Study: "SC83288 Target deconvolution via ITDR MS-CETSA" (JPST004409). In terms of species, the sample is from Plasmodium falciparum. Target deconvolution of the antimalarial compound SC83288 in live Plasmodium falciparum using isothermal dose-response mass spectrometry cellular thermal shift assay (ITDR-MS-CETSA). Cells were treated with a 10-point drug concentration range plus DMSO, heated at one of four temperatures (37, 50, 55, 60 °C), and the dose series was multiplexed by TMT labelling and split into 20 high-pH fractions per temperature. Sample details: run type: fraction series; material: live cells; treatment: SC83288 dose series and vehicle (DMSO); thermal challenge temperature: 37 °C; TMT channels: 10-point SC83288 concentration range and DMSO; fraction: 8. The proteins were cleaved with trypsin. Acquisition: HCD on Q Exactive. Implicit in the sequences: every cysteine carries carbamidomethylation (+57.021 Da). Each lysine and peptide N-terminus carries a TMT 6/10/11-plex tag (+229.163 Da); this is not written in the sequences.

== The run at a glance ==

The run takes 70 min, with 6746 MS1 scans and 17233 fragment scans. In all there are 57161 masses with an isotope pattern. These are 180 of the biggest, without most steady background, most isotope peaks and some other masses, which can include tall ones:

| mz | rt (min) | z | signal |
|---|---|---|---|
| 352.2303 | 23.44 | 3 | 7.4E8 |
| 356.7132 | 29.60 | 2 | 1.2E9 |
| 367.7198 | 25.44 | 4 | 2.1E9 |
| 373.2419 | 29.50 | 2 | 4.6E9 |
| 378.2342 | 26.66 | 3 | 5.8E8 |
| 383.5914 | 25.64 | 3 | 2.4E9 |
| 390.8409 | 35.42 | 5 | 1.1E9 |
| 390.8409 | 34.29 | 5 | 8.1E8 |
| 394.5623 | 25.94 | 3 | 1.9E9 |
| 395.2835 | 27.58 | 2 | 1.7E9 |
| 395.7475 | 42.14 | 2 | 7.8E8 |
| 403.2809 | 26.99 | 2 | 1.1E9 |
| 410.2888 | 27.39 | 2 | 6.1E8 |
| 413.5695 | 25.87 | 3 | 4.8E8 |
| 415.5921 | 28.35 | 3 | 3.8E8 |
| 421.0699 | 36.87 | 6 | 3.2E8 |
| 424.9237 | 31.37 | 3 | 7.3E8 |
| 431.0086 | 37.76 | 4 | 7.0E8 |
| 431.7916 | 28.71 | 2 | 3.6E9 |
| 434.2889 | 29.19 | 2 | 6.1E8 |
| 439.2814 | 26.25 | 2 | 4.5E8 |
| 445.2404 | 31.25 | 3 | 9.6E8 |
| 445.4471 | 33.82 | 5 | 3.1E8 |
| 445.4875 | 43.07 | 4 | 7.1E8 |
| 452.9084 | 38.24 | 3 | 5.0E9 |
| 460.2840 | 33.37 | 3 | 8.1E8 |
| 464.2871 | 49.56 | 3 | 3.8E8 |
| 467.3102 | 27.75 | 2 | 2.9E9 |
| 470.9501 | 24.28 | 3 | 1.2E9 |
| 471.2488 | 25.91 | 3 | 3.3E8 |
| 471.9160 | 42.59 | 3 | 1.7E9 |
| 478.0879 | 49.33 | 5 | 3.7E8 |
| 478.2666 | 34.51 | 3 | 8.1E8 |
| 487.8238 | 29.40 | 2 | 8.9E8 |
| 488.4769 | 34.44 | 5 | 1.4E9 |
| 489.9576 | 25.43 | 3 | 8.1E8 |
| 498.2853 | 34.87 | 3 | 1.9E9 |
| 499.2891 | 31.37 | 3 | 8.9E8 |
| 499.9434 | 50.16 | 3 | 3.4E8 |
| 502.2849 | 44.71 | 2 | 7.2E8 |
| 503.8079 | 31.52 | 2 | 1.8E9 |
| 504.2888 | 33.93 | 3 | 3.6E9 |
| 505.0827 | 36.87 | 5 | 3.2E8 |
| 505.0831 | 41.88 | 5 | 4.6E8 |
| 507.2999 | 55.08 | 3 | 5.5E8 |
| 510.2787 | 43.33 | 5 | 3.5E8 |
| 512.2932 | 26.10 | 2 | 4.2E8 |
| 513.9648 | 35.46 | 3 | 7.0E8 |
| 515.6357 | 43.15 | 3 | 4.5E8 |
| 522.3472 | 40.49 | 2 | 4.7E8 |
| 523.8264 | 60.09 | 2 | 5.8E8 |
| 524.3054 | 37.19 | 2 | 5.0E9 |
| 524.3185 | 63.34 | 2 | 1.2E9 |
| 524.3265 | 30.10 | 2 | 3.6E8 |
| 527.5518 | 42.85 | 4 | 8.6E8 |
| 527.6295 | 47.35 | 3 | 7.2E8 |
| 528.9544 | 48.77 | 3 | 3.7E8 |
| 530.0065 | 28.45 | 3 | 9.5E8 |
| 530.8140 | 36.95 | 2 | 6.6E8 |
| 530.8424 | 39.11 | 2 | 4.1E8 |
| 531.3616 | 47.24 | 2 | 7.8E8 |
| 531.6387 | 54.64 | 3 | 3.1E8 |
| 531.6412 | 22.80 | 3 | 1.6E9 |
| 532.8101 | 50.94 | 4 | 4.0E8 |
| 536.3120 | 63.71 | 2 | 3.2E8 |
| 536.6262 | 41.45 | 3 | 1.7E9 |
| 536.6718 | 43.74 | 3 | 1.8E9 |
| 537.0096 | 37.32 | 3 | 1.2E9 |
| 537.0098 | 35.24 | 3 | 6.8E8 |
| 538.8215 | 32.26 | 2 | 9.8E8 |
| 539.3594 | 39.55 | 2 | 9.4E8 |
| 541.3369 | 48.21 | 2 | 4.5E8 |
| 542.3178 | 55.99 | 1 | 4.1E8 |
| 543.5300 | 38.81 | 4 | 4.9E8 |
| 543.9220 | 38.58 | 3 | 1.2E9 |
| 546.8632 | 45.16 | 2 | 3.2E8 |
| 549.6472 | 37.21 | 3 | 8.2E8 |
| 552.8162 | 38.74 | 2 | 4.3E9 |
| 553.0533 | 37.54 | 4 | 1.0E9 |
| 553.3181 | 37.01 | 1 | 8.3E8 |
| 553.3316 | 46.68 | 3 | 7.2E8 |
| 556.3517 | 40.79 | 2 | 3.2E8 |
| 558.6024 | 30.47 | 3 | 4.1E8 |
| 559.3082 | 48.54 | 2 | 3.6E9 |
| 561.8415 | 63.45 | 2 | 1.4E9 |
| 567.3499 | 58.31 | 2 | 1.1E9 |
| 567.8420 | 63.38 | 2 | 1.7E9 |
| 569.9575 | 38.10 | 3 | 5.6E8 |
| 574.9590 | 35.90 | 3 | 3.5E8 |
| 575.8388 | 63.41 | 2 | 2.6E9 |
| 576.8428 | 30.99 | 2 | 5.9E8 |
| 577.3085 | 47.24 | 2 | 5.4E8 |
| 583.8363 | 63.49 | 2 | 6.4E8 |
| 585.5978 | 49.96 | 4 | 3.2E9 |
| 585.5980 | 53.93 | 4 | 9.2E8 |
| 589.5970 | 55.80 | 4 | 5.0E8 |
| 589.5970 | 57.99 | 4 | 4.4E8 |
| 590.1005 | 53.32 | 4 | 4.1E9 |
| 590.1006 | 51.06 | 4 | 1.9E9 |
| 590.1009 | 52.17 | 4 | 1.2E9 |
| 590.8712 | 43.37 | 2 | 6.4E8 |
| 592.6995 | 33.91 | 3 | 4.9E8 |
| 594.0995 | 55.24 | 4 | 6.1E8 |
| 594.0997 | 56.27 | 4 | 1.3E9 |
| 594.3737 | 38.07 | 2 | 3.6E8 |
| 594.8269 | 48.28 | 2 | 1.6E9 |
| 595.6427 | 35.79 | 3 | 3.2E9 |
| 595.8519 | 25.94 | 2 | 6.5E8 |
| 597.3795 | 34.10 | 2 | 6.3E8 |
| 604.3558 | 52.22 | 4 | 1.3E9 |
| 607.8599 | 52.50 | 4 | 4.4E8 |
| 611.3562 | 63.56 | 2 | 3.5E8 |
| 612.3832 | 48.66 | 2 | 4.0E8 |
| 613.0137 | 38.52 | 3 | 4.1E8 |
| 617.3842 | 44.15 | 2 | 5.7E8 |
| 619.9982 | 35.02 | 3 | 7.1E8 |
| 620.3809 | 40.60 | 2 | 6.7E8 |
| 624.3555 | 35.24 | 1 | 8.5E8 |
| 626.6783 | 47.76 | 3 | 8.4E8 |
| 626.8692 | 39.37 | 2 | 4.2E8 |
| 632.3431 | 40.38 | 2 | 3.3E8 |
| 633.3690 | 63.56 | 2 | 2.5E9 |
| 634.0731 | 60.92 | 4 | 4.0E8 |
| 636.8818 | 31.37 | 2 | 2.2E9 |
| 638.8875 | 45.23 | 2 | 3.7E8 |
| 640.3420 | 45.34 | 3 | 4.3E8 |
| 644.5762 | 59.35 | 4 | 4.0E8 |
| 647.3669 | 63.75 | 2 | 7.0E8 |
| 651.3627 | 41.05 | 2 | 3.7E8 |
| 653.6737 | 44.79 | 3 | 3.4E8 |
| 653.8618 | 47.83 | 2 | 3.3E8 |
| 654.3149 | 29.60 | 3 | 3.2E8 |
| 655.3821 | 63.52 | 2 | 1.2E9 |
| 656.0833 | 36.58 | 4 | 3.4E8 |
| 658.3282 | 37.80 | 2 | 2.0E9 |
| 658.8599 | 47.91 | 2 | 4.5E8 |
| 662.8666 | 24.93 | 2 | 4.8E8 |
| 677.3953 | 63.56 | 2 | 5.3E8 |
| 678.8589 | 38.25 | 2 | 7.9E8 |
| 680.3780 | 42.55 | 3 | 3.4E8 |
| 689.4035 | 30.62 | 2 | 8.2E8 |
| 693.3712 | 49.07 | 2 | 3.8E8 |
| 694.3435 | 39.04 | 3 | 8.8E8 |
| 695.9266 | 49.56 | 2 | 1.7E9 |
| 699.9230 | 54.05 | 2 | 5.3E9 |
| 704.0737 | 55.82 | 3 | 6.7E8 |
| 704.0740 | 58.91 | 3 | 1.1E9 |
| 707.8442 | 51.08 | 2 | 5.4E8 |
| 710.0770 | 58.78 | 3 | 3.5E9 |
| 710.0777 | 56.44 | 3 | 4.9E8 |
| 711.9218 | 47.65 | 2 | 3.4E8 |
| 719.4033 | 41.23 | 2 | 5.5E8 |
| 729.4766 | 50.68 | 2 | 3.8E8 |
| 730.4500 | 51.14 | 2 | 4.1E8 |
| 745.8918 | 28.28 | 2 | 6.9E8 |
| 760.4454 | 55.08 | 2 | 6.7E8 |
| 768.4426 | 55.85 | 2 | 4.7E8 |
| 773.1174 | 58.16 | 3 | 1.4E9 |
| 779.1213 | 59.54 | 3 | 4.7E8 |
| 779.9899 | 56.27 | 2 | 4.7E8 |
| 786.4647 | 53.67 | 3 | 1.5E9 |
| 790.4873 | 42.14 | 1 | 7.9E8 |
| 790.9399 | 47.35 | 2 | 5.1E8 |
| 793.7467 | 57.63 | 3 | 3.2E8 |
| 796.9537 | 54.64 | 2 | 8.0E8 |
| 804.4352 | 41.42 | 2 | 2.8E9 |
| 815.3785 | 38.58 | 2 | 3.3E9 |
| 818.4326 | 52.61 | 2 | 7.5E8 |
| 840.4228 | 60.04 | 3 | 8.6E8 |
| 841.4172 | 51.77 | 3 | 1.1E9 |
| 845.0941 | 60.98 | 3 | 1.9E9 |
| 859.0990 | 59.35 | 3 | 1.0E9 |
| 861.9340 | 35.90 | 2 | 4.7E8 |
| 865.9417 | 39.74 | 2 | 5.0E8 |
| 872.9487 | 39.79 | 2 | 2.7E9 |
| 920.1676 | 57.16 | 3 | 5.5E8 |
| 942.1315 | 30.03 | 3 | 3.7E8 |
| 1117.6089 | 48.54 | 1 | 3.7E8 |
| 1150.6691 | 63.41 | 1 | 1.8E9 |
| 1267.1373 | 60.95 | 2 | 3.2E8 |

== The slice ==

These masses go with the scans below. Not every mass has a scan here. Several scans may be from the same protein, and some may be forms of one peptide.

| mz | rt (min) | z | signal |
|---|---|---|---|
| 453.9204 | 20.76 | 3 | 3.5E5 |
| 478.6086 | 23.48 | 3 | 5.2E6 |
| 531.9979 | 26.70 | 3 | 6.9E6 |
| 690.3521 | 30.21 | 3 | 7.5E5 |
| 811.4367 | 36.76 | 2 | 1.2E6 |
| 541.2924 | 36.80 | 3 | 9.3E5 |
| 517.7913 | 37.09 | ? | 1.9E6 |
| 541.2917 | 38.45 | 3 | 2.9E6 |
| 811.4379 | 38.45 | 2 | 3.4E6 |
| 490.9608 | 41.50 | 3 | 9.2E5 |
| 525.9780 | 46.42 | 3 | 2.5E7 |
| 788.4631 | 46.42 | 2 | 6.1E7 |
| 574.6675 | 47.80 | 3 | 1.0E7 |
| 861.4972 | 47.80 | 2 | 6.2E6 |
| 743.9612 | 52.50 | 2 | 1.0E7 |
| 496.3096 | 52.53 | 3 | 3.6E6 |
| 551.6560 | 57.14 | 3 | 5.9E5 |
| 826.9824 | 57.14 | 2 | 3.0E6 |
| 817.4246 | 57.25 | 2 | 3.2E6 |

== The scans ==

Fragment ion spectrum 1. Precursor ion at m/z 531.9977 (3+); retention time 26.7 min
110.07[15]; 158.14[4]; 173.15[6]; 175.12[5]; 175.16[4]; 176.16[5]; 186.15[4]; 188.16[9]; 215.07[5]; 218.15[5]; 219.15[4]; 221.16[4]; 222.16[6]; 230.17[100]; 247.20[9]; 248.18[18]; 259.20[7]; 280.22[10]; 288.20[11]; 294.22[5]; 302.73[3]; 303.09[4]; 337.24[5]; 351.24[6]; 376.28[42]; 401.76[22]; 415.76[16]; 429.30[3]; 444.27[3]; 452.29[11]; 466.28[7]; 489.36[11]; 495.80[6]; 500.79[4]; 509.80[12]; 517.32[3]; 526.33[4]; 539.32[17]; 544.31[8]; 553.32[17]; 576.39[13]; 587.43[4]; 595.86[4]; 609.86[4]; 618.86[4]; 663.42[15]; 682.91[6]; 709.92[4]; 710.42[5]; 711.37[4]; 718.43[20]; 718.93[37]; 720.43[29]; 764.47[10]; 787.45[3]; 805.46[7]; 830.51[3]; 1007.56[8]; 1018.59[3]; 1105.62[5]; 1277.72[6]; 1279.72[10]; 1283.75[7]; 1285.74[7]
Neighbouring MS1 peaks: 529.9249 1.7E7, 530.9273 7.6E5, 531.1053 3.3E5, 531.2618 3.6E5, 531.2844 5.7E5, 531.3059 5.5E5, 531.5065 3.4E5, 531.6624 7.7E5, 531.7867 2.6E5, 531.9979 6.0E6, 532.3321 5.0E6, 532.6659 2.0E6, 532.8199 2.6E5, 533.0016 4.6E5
Peaks accounted for:
| m/z | ion |
|---|---|
| 376.28 | y1+ |
| 489.36 | y2+ |
| 576.39 | y3+ |
| 663.42 | y4+ |
| 764.47 | y5+ |
| 1007.56 | y7+ |
| 587.43 | b1+ |
| 294.22 | b1++ |
| 351.24 | b2++ |
| 830.51 | b3+ |
| 415.76 | b3++ |
| 466.28 | b4++ |
| 1018.59 | b5+ |
| 509.80 | b5++ |
| 1105.62 | b6+ |
| 553.32 | b6++ |
| 609.86 | b7++ |
| 500.79 | b5-H2O++ |
| 544.31 | b6-H2O++ |
| 526.33 | precursor-NH3+++ |
| 230.17 | intact tag |
Putative peptide: KNETSSIK
Estimated probability: 99%
Lower-ranked matches: nothing close
Source protein: Polyadenylate-binding protein-interacting protein 1, putative (PF3D7_1107300, Q8IIS9)

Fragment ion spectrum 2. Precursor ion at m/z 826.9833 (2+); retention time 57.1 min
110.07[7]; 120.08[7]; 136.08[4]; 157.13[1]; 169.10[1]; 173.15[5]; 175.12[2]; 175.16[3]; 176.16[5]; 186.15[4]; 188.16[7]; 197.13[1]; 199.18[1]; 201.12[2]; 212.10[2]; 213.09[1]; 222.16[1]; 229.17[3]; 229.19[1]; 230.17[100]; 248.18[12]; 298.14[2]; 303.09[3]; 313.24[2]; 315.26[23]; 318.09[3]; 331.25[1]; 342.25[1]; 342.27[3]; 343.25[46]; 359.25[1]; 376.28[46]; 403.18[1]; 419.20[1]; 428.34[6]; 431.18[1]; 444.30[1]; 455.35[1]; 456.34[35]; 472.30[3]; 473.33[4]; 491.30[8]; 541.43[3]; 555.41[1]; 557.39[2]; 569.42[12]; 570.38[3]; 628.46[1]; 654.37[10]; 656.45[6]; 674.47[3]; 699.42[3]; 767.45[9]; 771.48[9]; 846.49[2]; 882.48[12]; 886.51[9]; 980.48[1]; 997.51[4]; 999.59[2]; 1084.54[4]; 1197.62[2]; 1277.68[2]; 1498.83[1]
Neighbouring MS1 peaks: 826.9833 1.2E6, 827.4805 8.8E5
Peaks accounted for:
| m/z | ion |
|---|---|
| 376.28 | y1+ |
| 491.30 | y2+ |
| 654.37 | y3+ |
| 767.45 | y4+ |
| 882.48 | y5+ |
| 997.51 | y6+ |
| 1084.54 | y7+ |
| 1197.62 | y8+ |
| 343.25 | b1+ |
| 456.34 | b2+ |
| 569.42 | b3+ |
| 656.45 | b4+ |
| 771.48 | b5+ |
| 886.51 | b6+ |
| 999.59 | b7+ |
| 1277.68 | b9+ |
| 359.25 | y1-NH3+ |
| 980.48 | y6-NH3+ |
| 315.26 | a1+ |
| 428.34 | a2+ |
| 541.43 | a3+ |
| 628.46 | a4+ |
| 201.12 | int LS |
| 318.09 | int SN[+0.9840]D |
| 431.18 | int LSN[+0.9840]D |
| 136.08 | Y immonium |
| 230.17 | intact tag |
Putative peptide: LLLSN[+0.9840]DIYDK
Estimated probability: 99%
Lower-ranked matches: nothing close
Source protein: Exported lipase 2 (PF3D7_1001600, Q8IK20)

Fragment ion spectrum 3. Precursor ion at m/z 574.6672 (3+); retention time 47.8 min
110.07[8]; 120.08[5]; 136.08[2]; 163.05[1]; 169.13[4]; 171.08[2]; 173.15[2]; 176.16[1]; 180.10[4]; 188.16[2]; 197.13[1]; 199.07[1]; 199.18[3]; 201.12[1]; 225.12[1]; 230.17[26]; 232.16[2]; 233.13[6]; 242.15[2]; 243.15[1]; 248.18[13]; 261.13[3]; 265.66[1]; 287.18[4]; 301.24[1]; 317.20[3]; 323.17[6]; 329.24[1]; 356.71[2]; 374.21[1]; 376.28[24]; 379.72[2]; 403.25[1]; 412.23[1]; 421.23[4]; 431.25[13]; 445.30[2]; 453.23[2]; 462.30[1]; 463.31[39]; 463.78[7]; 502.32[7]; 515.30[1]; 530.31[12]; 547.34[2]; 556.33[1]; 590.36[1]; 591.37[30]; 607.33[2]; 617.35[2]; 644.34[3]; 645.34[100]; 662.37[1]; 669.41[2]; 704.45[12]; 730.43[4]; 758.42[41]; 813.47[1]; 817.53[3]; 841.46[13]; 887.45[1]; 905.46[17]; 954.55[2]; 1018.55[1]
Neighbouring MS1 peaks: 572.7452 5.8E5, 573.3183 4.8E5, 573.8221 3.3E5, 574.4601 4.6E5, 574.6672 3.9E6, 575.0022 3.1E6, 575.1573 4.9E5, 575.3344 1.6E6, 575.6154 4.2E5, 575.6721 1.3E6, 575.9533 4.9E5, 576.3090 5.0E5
Peaks accounted for:
| m/z | ion |
|---|---|
| 376.28 | y1+ |
| 463.31 | y2+ |
| 232.16 | y2++ |
| 591.37 | y3+ |
| 704.45 | y4+ |
| 817.53 | y5+ |
| 317.20 | b1+ |
| 431.25 | b2+ |
| 530.31 | b3+ |
| 645.34 | b4+ |
| 758.42 | b5+ |
| 905.46 | b6+ |
| 1018.55 | b7+ |
| 445.30 | y2-H2O+ |
| 287.18 | y3-H2O++ |
| 841.46 | b6-CH4SO+ |
| 887.45 | b6-H2O+ |
| 954.55 | b7-CH4SO+ |
| 403.25 | a2+ |
| 502.32 | a3+ |
| 617.35 | a4+ |
| 730.43 | a5+ |
| 233.13 | int IM[+15.9949]-CO |
| 242.15 | int LQ |
| 261.13 | int IM[+15.9949] |
| 374.21 | int IM[+15.9949]I |
| 230.17 | intact tag |
Putative peptide: SNVDIM[+15.9949]ILQSK
Estimated probability: 99%
Lower-ranked matches: nothing close
Source protein: Exported lipase 2 (PF3D7_1001600, Q8IK20)

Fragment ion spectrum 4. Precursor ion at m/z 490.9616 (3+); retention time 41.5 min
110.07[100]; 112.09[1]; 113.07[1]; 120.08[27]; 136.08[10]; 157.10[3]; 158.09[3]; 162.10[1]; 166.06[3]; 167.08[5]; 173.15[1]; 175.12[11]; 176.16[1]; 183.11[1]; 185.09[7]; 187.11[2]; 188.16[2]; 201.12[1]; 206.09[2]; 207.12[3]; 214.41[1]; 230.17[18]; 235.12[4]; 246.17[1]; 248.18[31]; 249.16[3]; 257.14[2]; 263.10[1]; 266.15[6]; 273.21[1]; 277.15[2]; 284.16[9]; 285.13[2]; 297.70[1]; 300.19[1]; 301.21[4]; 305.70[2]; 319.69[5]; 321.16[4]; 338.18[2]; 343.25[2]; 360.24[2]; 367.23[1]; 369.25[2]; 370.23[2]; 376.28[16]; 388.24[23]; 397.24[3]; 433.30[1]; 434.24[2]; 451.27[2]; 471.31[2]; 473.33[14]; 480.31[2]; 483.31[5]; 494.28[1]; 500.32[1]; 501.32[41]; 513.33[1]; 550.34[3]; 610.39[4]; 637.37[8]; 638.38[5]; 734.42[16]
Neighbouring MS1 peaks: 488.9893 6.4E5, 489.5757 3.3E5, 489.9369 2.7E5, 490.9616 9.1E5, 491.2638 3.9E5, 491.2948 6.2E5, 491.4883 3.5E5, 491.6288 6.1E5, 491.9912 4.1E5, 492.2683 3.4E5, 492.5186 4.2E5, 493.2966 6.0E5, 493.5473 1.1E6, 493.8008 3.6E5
Peaks accounted for:
| m/z | ion |
|---|---|
| 175.12 | y1+ |
| 338.18 | y2+ |
| 451.27 | y3+ |
| 550.34 | y4+ |
| 637.37 | y5+ |
| 734.42 | y6+ |
| 301.21 | b1+ |
| 388.24 | b2+ |
| 501.32 | b3+ |
| 638.38 | b4+ |
| 319.69 | b4++ |
| 158.09 | y1-NH3+ |
| 321.16 | y2-NH3+ |
| 434.24 | y3-NH3+ |
| 370.23 | b2-H2O+ |
| 483.31 | b3-H2O+ |
| 273.21 | a1+ |
| 360.24 | a2+ |
| 473.33 | a3+ |
| 610.39 | a4+ |
| 157.10 | int PS-CO |
| 167.08 | int PS-H2O |
| 183.11 | int SL-H2O |
| 185.09 | int PS |
| 187.11 | int SV |
| 201.12 | int SL |
| 249.16 | int LY-CO |
| 266.15 | int VPS-H2O |
| 277.15 | int LY |
| 284.16 | int VPS |
| 300.19 | int SVL |
| 397.24 | int PSVL |
| 110.07 | H immonium |
| 112.09 | R-NH3 immonium |
| 136.08 | Y immonium |
| 230.17 | intact tag |
Putative peptide: ASLHVPSVLYR
Estimated probability: 99%
Lower-ranked matches: nothing close
Source protein: High molecular weight rhoptry protein 3 (RhopH3, B0M0W2)

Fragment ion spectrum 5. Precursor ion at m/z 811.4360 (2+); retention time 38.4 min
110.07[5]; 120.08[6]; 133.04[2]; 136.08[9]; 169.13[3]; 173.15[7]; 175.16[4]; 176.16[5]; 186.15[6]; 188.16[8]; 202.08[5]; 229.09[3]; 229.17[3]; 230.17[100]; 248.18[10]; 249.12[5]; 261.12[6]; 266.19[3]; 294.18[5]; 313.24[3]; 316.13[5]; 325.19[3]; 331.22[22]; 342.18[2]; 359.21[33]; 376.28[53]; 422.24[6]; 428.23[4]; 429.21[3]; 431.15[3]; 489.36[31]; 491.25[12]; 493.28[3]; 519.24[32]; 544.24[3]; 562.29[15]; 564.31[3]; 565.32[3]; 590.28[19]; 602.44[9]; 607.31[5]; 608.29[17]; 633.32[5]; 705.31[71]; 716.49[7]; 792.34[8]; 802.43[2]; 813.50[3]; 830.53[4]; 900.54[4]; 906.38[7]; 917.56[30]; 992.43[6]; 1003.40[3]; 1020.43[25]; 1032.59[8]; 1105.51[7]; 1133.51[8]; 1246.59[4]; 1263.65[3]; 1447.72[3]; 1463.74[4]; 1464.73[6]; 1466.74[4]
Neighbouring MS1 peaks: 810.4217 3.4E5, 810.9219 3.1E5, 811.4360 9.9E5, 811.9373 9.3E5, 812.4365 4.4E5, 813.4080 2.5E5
Peaks accounted for:
| m/z | ion |
|---|---|
| 376.28 | y1+ |
| 489.36 | y2+ |
| 602.44 | y3+ |
| 716.49 | y4+ |
| 830.53 | y5+ |
| 917.56 | y6+ |
| 1032.59 | y7+ |
| 1263.65 | y9+ |
| 359.21 | b1+ |
| 519.24 | b2+ |
| 590.28 | b3+ |
| 705.31 | b4+ |
| 792.34 | b5+ |
| 906.38 | b6+ |
| 1020.43 | b7+ |
| 1133.51 | b8+ |
| 1246.59 | b9+ |
| 813.50 | y5-NH3+ |
| 900.54 | y6-NH3+ |
| 1003.40 | b7-NH3+ |
| 331.22 | a1+ |
| 491.25 | a2+ |
| 562.29 | a3+ |
| 992.43 | a7+ |
| 1105.51 | a8+ |
| 802.43 | precursor-H2O++ |
| 202.08 | int SN |
| 229.09 | int NN |
| 316.13 | int SNN |
| 342.18 | int NNI |
| 429.21 | int SNNI |
| 431.15 | int N[+0.9840]SNN |
| 133.04 | C(cam) immonium |
| 230.17 | intact tag |
Putative peptide: ECAN[+0.9840]SNNILK
Estimated probability: 99%
Lower-ranked matches: nothing close
Source protein: High molecular weight rhoptry protein 3 (RhopH3, B0M0W2)

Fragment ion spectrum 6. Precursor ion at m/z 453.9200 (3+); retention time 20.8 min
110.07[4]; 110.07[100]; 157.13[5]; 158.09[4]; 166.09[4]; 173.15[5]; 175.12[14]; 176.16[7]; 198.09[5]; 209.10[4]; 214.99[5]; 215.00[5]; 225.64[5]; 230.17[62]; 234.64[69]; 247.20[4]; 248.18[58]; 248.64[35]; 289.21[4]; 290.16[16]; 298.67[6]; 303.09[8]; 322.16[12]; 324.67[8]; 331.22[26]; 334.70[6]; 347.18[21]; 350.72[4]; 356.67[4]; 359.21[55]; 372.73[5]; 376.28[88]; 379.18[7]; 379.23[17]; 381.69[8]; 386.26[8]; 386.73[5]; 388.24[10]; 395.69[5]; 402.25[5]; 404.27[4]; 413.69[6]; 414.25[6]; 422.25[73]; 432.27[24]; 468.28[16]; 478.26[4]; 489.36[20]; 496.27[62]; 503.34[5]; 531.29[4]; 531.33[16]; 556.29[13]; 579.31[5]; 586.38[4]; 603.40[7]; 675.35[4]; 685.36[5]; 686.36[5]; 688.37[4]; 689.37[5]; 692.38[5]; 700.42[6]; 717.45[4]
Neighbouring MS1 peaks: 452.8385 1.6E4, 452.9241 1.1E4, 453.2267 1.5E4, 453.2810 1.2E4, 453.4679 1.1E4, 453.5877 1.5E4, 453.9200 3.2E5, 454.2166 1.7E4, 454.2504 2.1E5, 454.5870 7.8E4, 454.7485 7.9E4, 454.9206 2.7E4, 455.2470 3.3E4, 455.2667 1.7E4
Peaks accounted for:
| m/z | ion |
|---|---|
| 376.28 | y1+ |
| 489.36 | y2+ |
| 603.40 | y3+ |
| 717.45 | y4+ |
| 359.21 | b1+ |
| 496.27 | b2+ |
| 248.64 | b2++ |
| 322.16 | b3++ |
| 379.18 | b4++ |
| 586.38 | y3-NH3+ |
| 700.42 | y4-NH3+ |
| 478.26 | b2-H2O+ |
| 579.31 | b3-CH4SO+ |
| 331.22 | a1+ |
| 468.28 | a2+ |
| 110.07 | H immonium |
| 230.17 | intact tag |
Putative peptide: EHM[+15.9949]NNIK
Estimated probability: 90%
Lower-ranked matches: nothing close
Source protein: Uncharacterized protein (PF3D7_1122500, Q8IIE1)

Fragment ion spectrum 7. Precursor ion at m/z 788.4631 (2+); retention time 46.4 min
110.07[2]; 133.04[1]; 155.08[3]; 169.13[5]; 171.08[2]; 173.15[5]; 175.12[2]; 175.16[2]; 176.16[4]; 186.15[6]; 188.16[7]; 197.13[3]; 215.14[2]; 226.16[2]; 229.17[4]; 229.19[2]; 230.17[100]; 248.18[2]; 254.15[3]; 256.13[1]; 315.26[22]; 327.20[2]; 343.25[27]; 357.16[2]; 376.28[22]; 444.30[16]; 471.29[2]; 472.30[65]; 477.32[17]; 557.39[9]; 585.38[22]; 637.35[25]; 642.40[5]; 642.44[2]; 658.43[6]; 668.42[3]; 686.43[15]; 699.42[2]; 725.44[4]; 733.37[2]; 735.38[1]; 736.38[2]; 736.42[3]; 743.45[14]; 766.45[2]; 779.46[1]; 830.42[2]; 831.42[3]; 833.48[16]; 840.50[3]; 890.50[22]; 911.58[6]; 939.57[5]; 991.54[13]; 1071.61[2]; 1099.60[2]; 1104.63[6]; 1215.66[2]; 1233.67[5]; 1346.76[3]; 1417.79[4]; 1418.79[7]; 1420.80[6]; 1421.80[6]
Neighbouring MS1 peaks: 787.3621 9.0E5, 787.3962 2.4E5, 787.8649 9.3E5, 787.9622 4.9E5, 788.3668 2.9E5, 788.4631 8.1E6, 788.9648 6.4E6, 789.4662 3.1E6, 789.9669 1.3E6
Peaks accounted for:
| m/z | ion |
|---|---|
| 376.28 | y1+ |
| 477.32 | y2+ |
| 637.35 | y3+ |
| 736.42 | y4+ |
| 833.48 | y5+ |
| 890.50 | y6+ |
| 991.54 | y7+ |
| 1104.63 | y8+ |
| 1233.67 | y9+ |
| 343.25 | b1+ |
| 472.30 | b2+ |
| 585.38 | b3+ |
| 686.43 | b4+ |
| 743.45 | b5+ |
| 840.50 | b6+ |
| 939.57 | b7+ |
| 1099.60 | b8+ |
| 1215.66 | y9-H2O+ |
| 668.42 | b4-H2O+ |
| 725.44 | b5-H2O+ |
| 315.26 | a1+ |
| 444.30 | a2+ |
| 557.39 | a3+ |
| 658.43 | a4+ |
| 911.58 | a7+ |
| 1071.61 | a8+ |
| 779.46 | precursor-H2O++ |
| 155.08 | int GP |
| 169.13 | int PV-CO |
| 197.13 | int PV |
| 215.14 | int LT |
| 254.15 | int GPV |
| 256.13 | int TGP |
| 357.16 | int PVC |
| 133.04 | C(cam) immonium |
| 230.17 | intact tag |
Putative peptide: LELTGPVCTK
Estimated probability: 99%
Lower-ranked matches: nothing close
Source protein: protein-synthesizing GTPase (PF3D7_1410600, Q8ILY9)

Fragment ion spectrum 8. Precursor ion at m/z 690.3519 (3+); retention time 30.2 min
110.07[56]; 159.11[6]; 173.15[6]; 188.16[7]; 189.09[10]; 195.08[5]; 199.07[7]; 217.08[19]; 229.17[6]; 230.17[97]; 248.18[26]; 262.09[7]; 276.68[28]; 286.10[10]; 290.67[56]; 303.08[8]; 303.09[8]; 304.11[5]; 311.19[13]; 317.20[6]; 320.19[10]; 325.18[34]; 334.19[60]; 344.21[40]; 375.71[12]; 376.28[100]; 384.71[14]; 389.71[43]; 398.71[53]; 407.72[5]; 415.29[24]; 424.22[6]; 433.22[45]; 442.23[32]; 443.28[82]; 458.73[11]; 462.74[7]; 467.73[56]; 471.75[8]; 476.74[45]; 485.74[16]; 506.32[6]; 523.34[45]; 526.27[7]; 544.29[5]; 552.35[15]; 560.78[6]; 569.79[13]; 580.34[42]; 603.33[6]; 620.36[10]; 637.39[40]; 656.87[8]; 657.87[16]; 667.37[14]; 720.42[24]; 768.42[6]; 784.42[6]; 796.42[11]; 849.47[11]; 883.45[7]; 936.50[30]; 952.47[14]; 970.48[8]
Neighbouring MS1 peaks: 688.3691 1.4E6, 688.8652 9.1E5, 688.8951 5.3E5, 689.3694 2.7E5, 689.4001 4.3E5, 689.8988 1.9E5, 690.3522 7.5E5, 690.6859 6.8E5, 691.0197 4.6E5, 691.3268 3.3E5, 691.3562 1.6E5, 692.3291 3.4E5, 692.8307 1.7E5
Peaks accounted for:
| m/z | ion |
|---|---|
| 376.28 | y1+ |
| 523.34 | y2+ |
| 637.39 | y3+ |
| 784.42 | y4+ |
| 344.21 | b1+ |
| 443.28 | b2+ |
| 580.34 | b3+ |
| 290.67 | b3++ |
| 667.37 | b4+ |
| 334.19 | b4++ |
| 796.42 | b5+ |
| 398.71 | b5++ |
| 883.45 | b6+ |
| 442.23 | b6++ |
| 970.48 | b7+ |
| 485.74 | b7++ |
| 506.32 | y2-NH3+ |
| 620.36 | y3-NH3+ |
| 720.42 | y4-CH4SO+ |
| 849.47 | y5-CH4SO+ |
| 936.50 | y6-CH4SO+ |
| 325.18 | b4-H2O++ |
| 389.71 | b5-H2O++ |
| 433.22 | b6-H2O++ |
| 952.47 | b7-H2O+ |
| 476.74 | b7-H2O++ |
| 526.27 | b8-H2O++ |
| 569.79 | b9-H2O++ |
| 415.29 | a2+ |
| 552.35 | a3+ |
| 768.42 | a5+ |
| 189.09 | int SE-CO |
| 199.07 | int SE-H2O |
| 217.08 | int SE |
| 262.09 | int M[+15.9949]N |
| 286.10 | int SES-H2O |
| 304.11 | int SES |
| 110.07 | H immonium |
| 230.17 | intact tag |
Putative peptide: NVHSESSVSEM[+15.9949]NFK
Estimated probability: 99%
Lower-ranked matches: nothing close
Source protein: Exported lipase 2 (PF3D7_1001600, Q8IK20)

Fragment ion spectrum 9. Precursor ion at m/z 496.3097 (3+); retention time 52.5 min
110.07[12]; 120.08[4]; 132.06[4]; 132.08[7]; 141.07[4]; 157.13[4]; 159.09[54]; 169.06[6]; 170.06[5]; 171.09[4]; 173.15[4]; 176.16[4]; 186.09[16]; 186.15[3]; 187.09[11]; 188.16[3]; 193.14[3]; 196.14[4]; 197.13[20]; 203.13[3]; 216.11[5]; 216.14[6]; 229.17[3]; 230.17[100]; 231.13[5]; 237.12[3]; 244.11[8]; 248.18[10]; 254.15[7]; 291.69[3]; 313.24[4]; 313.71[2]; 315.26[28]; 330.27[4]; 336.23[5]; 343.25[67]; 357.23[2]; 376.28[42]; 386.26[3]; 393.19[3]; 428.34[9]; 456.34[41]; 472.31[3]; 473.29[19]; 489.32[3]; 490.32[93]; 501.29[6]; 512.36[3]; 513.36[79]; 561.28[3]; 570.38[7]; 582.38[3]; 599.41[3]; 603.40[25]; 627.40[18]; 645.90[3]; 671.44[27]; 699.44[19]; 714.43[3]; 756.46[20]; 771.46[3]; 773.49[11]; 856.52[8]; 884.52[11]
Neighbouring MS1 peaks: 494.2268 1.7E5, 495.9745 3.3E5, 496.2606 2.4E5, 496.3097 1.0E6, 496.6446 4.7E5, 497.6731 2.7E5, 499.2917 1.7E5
Peaks accounted for:
| m/z | ion |
|---|---|
| 376.28 | y1+ |
| 490.32 | y2+ |
| 603.40 | y3+ |
| 343.25 | b1+ |
| 456.34 | b2+ |
| 513.36 | b3+ |
| 699.44 | b4+ |
| 756.46 | b5+ |
| 884.52 | b6+ |
| 472.31 | y2-H2O+ |
| 473.29 | y2-NH3+ |
| 714.43 | y4-NH3+ |
| 771.46 | y5-NH3+ |
| 315.26 | a1+ |
| 428.34 | a2+ |
| 671.44 | a4+ |
| 856.52 | a6+ |
| 186.09 | int GQ |
| 216.11 | int GW-CO |
| 244.11 | int GW |
| 159.09 | W immonium |
| 230.17 | intact tag |
Putative peptide: LIGWGQINK
Estimated probability: 99%
Lower-ranked matches: nothing close
Source protein: protein-synthesizing GTPase (PF3D7_1410600, Q8ILY9)

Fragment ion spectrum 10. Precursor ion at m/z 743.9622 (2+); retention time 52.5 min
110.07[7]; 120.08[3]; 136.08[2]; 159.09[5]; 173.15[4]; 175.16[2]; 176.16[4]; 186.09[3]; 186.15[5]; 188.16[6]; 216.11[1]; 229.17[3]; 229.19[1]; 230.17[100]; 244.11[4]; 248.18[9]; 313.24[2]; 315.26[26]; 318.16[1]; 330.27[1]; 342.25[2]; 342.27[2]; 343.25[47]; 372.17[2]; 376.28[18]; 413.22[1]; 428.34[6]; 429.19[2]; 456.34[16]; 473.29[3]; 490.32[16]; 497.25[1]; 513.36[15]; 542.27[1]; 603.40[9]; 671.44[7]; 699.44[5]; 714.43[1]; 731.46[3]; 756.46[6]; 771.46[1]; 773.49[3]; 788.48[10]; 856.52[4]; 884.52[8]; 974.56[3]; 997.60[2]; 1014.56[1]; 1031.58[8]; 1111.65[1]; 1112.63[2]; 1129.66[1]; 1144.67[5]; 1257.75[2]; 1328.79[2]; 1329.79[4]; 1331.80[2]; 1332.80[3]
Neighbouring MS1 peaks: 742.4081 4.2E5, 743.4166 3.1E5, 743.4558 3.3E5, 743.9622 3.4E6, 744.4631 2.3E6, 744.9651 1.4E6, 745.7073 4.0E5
The same neutral mass as scan 9, in a different charge state and at about the same time. Shared peaks include scan 9's b2+, b3+, b4+, b5+, b6+, y1+, y2+ and y3+.
Peaks accounted for:
| m/z | ion |
|---|---|
| 376.28 | y1+ |
| 490.32 | y2+ |
| 603.40 | y3+ |
| 731.46 | y4+ |
| 788.48 | y5+ |
| 974.56 | y6+ |
| 1031.58 | y7+ |
| 1144.67 | y8+ |
| 343.25 | b1+ |
| 456.34 | b2+ |
| 513.36 | b3+ |
| 699.44 | b4+ |
| 756.46 | b5+ |
| 884.52 | b6+ |
| 997.60 | b7+ |
| 1111.65 | b8+ |
| 473.29 | y2-NH3+ |
| 714.43 | y4-NH3+ |
| 771.46 | y5-NH3+ |
| 1014.56 | y7-NH3+ |
| 315.26 | a1+ |
| 428.34 | a2+ |
| 671.44 | a4+ |
| 856.52 | a6+ |
| 186.09 | int GQ |
| 216.11 | int GW-CO |
| 244.11 | int GW |
| 372.17 | int WGQ |
| 429.19 | int GWGQ |
| 159.09 | W immonium |
| 230.17 | intact tag |
Putative peptide: LIGWGQINK
Estimated probability: 99%
Lower-ranked matches: nothing close
Source protein: protein-synthesizing GTPase (PF3D7_1410600, Q8ILY9)

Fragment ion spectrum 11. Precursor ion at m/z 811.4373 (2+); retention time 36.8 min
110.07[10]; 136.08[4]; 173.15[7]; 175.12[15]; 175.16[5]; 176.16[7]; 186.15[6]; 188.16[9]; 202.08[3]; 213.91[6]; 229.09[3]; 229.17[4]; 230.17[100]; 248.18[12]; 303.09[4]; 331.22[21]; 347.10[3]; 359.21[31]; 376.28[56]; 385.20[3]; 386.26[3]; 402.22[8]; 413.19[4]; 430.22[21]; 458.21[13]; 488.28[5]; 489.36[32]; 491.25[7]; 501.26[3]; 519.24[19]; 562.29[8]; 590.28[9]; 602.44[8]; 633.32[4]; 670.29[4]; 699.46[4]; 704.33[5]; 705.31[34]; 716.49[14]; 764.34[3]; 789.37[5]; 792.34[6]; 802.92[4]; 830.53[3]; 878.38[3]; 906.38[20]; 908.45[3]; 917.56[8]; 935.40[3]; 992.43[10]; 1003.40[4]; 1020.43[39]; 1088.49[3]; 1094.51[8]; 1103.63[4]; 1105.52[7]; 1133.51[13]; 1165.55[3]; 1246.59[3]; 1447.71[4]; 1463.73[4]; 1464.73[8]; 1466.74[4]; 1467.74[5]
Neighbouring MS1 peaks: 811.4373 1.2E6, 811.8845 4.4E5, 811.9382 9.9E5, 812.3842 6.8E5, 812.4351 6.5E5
Same precursor as scan 5, but 2 min earlier. Shared peaks include that scan's b8+, b9+, y1+, y2+, y3+, y4+, y5+ and y6+.
Peaks accounted for:
| m/z | ion |
|---|---|
| 376.28 | y1+ |
| 489.36 | y2+ |
| 602.44 | y3+ |
| 716.49 | y4+ |
| 830.53 | y5+ |
| 917.56 | y6+ |
| 1103.63 | y8+ |
| 359.21 | b1+ |
| 519.24 | b2+ |
| 590.28 | b3+ |
| 705.31 | b4+ |
| 792.34 | b5+ |
| 906.38 | b6+ |
| 1020.43 | b7+ |
| 1133.51 | b8+ |
| 1246.59 | b9+ |
| 699.46 | y4-NH3+ |
| 1003.40 | b7-NH3+ |
| 331.22 | a1+ |
| 491.25 | a2+ |
| 562.29 | a3+ |
| 764.34 | a5+ |
| 878.38 | a6+ |
| 992.43 | a7+ |
| 1105.52 | a8+ |
| 802.92 | precursor-NH3++ |
| 202.08 | int SN |
| 229.09 | int NN |
| 347.10 | int CAN[+0.9840] |
| 230.17 | intact tag |
Putative peptide: ECAN[+0.9840]SNNILK
Estimated probability: 99%
Lower-ranked matches: nothing close
Source protein: High molecular weight rhoptry protein 3 (RhopH3, B0M0W2)

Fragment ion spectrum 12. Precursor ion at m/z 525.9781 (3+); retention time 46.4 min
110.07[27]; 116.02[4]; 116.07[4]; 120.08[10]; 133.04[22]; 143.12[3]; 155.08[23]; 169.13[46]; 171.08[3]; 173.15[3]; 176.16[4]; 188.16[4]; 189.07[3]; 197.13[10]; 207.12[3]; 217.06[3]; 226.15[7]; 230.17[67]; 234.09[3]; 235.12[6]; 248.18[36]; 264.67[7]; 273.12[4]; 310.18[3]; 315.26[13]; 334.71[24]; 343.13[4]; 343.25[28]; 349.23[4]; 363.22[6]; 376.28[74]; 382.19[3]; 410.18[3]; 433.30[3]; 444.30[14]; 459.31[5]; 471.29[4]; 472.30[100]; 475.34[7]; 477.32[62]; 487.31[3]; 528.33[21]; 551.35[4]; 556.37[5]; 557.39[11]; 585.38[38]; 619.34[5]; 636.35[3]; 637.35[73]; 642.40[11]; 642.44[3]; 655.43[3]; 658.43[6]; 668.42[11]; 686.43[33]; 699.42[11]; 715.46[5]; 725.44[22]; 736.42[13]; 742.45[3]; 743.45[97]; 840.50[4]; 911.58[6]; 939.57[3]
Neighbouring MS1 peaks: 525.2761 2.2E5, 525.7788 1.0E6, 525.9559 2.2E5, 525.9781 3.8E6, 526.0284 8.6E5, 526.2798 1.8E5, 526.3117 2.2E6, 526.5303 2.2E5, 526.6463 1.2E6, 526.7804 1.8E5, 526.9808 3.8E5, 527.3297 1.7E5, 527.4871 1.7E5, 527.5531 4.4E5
The same neutral mass as scan 7, at another charge and at about the same time. Recurring here: scan 7's b4+, b5+, b6+, b7+, y1+, y2+, y3+ and y4+.
Peaks accounted for:
| m/z | ion |
|---|---|
| 376.28 | y1+ |
| 477.32 | y2+ |
| 637.35 | y3+ |
| 736.42 | y4+ |
| 343.25 | b1+ |
| 472.30 | b2+ |
| 585.38 | b3+ |
| 686.43 | b4+ |
| 743.45 | b5+ |
| 840.50 | b6+ |
| 939.57 | b7+ |
| 459.31 | y2-H2O+ |
| 619.34 | y3-H2O+ |
| 310.18 | y3-H2O++ |
| 668.42 | b4-H2O+ |
| 725.44 | b5-H2O+ |
| 315.26 | a1+ |
| 444.30 | a2+ |
| 557.39 | a3+ |
| 658.43 | a4+ |
| 715.46 | a5+ |
| 911.58 | a7+ |
| 155.08 | int GP |
| 169.13 | int PV-CO |
| 197.13 | int PV |
| 133.04 | C(cam) immonium |
| 230.17 | intact tag |
Putative peptide: LELTGPVCTK
Estimated probability: 99%
Lower-ranked matches: nothing close
Source protein: protein-synthesizing GTPase (PF3D7_1410600, Q8ILY9)

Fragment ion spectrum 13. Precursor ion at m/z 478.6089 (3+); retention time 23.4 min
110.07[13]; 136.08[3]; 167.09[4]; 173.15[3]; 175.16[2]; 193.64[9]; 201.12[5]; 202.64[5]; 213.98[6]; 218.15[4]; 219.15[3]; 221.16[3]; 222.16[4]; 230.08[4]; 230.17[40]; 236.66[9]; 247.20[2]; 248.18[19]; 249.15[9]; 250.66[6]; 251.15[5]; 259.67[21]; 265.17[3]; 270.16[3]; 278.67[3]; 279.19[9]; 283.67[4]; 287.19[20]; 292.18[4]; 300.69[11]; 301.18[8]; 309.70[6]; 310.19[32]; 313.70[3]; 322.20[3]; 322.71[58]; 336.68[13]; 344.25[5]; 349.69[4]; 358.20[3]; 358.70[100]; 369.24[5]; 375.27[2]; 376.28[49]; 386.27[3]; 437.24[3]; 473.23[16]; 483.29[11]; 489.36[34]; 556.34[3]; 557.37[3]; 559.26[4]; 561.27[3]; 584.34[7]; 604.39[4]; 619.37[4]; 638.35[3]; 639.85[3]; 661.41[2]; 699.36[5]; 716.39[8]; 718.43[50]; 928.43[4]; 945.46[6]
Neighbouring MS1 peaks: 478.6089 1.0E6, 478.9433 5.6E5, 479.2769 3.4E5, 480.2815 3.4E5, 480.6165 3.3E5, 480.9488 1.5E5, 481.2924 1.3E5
Peaks accounted for:
| m/z | ion |
|---|---|
| 376.28 | y1+ |
| 489.36 | y2+ |
| 604.39 | y3+ |
| 661.41 | y4+ |
| 718.43 | y5+ |
| 386.27 | b1+ |
| 193.64 | b1++ |
| 250.66 | b2++ |
| 301.18 | b3++ |
| 716.39 | b4+ |
| 358.70 | b4++ |
| 945.46 | b7+ |
| 473.23 | b7++ |
| 322.20 | y4-H2O++ |
| 483.29 | b2-NH3+ |
| 584.34 | b3-NH3+ |
| 292.18 | b3-H2O++ |
| 699.36 | b4-NH3+ |
| 349.69 | b4-H2O++ |
| 928.43 | b7-NH3+ |
| 230.08 | int N[+0.9840]GG |
| 230.17 | intact tag |
Putative peptide: RNTN[+0.9840]GGDIK
Estimated probability: 99%
Lower-ranked matches: nothing close
Source protein: Exported lipase 2 (PF3D7_1001600, Q8IK20)

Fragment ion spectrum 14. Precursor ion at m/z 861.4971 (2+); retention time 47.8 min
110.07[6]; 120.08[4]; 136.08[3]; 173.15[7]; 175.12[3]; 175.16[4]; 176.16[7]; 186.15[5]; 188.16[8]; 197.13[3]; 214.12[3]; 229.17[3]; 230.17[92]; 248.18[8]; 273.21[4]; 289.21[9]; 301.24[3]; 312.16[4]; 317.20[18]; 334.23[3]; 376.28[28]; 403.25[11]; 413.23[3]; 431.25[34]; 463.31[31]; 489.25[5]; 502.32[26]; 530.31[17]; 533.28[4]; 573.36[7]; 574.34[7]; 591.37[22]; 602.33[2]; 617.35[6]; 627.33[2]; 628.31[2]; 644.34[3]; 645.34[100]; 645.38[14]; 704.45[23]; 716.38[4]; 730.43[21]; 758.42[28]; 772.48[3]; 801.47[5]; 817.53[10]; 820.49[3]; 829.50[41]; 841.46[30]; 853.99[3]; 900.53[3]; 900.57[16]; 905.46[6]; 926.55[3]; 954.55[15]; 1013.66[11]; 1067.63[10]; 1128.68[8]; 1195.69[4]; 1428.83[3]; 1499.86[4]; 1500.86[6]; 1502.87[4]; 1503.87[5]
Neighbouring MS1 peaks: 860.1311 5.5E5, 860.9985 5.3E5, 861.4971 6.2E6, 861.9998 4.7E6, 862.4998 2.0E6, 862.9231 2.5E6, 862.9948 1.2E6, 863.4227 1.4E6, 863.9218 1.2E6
The same neutral mass as scan 3, at another charge and at about the same time. Recurring here: scan 3's b4+, b5+, b6+, y1+, y2+, y3+, y4+ and y5+.
Peaks accounted for:
| m/z | ion |
|---|---|
| 376.28 | y1+ |
| 463.31 | y2+ |
| 591.37 | y3+ |
| 704.45 | y4+ |
| 817.53 | y5+ |
| 317.20 | b1+ |
| 431.25 | b2+ |
| 530.31 | b3+ |
| 645.34 | b4+ |
| 758.42 | b5+ |
| 905.46 | b6+ |
| 573.36 | y3-H2O+ |
| 574.34 | y3-NH3+ |
| 900.57 | y6-CH4SO+ |
| 1013.66 | y7-CH4SO+ |
| 1128.68 | y8-CH4SO+ |
| 413.23 | b2-H2O+ |
| 627.33 | b4-H2O+ |
| 628.31 | b4-NH3+ |
| 841.46 | b6-CH4SO+ |
| 954.55 | b7-CH4SO+ |
| 1067.63 | b8-CH4SO+ |
| 1195.69 | b9-CH4SO+ |
| 289.21 | a1+ |
| 403.25 | a2+ |
| 502.32 | a3+ |
| 617.35 | a4+ |
| 730.43 | a5+ |
| 829.50 | precursor-CH4SO++ |
| 214.12 | int NV |
| 230.17 | intact tag |
Putative peptide: SNVDIM[+15.9949]ILQSK
Estimated probability: 99%
Lower-ranked matches: nothing close
Source protein: Exported lipase 2 (PF3D7_1001600, Q8IK20)

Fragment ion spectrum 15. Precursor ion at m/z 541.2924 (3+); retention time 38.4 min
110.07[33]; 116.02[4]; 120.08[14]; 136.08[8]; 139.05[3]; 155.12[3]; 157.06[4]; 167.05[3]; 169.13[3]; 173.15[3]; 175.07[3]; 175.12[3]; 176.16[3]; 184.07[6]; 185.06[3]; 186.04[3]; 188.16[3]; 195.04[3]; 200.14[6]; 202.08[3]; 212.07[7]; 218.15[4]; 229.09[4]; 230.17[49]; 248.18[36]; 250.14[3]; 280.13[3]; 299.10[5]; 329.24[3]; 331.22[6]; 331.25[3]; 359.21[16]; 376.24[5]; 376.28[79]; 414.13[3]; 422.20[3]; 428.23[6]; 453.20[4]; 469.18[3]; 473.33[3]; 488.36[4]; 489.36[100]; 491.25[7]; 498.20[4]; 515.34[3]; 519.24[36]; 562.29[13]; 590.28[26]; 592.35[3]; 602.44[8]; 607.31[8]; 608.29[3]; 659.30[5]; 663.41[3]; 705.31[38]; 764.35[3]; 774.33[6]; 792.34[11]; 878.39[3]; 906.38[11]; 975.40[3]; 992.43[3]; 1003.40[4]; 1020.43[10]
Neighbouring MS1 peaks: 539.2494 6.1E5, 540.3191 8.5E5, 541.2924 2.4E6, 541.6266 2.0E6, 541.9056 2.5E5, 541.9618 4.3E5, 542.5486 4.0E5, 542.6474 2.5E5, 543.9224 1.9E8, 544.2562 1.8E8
Same neutral mass as scan 5, at another charge and at about the same time. Shared peaks include that scan's b3+, b4+, b5+, b6+, b7+, y1+, y2+ and y3+.
Peaks accounted for:
| m/z | ion |
|---|---|
| 376.28 | y1+ |
| 489.36 | y2+ |
| 602.44 | y3+ |
| 359.21 | b1+ |
| 519.24 | b2+ |
| 590.28 | b3+ |
| 705.31 | b4+ |
| 792.34 | b5+ |
| 906.38 | b6+ |
| 1020.43 | b7+ |
| 774.33 | b5-H2O+ |
| 1003.40 | b7-NH3+ |
| 331.22 | a1+ |
| 491.25 | a2+ |
| 562.29 | a3+ |
| 764.35 | a5+ |
| 878.39 | a6+ |
| 992.43 | a7+ |
| 184.07 | int SN-H2O |
| 202.08 | int SN |
| 229.09 | int NN |
| 230.17 | intact tag |
Putative peptide: ECAN[+0.9840]SNNILK
Estimated probability: 99%
Lower-ranked matches: nothing close
Source protein: High molecular weight rhoptry protein 3 (RhopH3, B0M0W2)

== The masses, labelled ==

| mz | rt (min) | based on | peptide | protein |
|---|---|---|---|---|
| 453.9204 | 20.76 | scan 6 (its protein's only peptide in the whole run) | EHM[+15.9949]NNIK | Uncharacterized protein (Q8IIE1) (rests on one peptide) |
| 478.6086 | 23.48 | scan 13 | RNTN[+0.9840]GGDIK | Exported lipase 2 (Q8IK20) |
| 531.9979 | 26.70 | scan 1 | KNETSSIK | Polyadenylate-binding protein-interacting protein 1, putative (Q8IIS9) |
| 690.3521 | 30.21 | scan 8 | NVHSESSVSEM[+15.9949]NFK | Exported lipase 2 (Q8IK20) |
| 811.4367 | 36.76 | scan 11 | ECAN[+0.9840]SNNILK | RhopH3 |
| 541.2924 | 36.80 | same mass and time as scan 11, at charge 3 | ECAN[+0.9840]SNNILK | RhopH3 |
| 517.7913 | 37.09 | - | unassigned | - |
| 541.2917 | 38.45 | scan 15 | ECAN[+0.9840]SNNILK | RhopH3 |
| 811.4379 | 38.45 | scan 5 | ECAN[+0.9840]SNNILK | RhopH3 |
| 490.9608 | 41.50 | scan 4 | ASLHVPSVLYR | RhopH3 |
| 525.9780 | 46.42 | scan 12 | LELTGPVCTK | protein-synthesizing GTPase (Q8ILY9) |
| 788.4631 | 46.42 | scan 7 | LELTGPVCTK | protein-synthesizing GTPase (Q8ILY9) |
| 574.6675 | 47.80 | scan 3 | SNVDIM[+15.9949]ILQSK | Exported lipase 2 (Q8IK20) |
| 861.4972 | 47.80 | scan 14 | SNVDIM[+15.9949]ILQSK | Exported lipase 2 (Q8IK20) |
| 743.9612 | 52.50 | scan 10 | LIGWGQINK | protein-synthesizing GTPase (Q8ILY9) |
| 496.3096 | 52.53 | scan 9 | LIGWGQINK | protein-synthesizing GTPase (Q8ILY9) |
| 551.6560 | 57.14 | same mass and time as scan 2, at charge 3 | LLLSN[+0.9840]DIYDK | Exported lipase 2 (Q8IK20) |
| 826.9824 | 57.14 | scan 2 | LLLSN[+0.9840]DIYDK | Exported lipase 2 (Q8IK20) |
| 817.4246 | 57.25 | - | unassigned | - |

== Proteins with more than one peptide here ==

- Scans 2, 3, 8, 13 and 14: 4 peptides of Exported lipase 2 (PF3D7_1001600, Q8IK20). These scans cover residues 101-110, 273-281, 333-346 and 581-591 of its 763 residues.
- Scans 4, 5, 11 and 15: 2 peptides of High molecular weight rhoptry protein 3 (RhopH3, B0M0W2). These scans cover residues 243-252 and 539-549 of its 897 residues.
- Scans 7, 9, 10 and 12: 2 peptides of protein-synthesizing GTPase (PF3D7_1410600, Q8ILY9). These scans cover residues 421-430 and 447-455 of its 465 residues.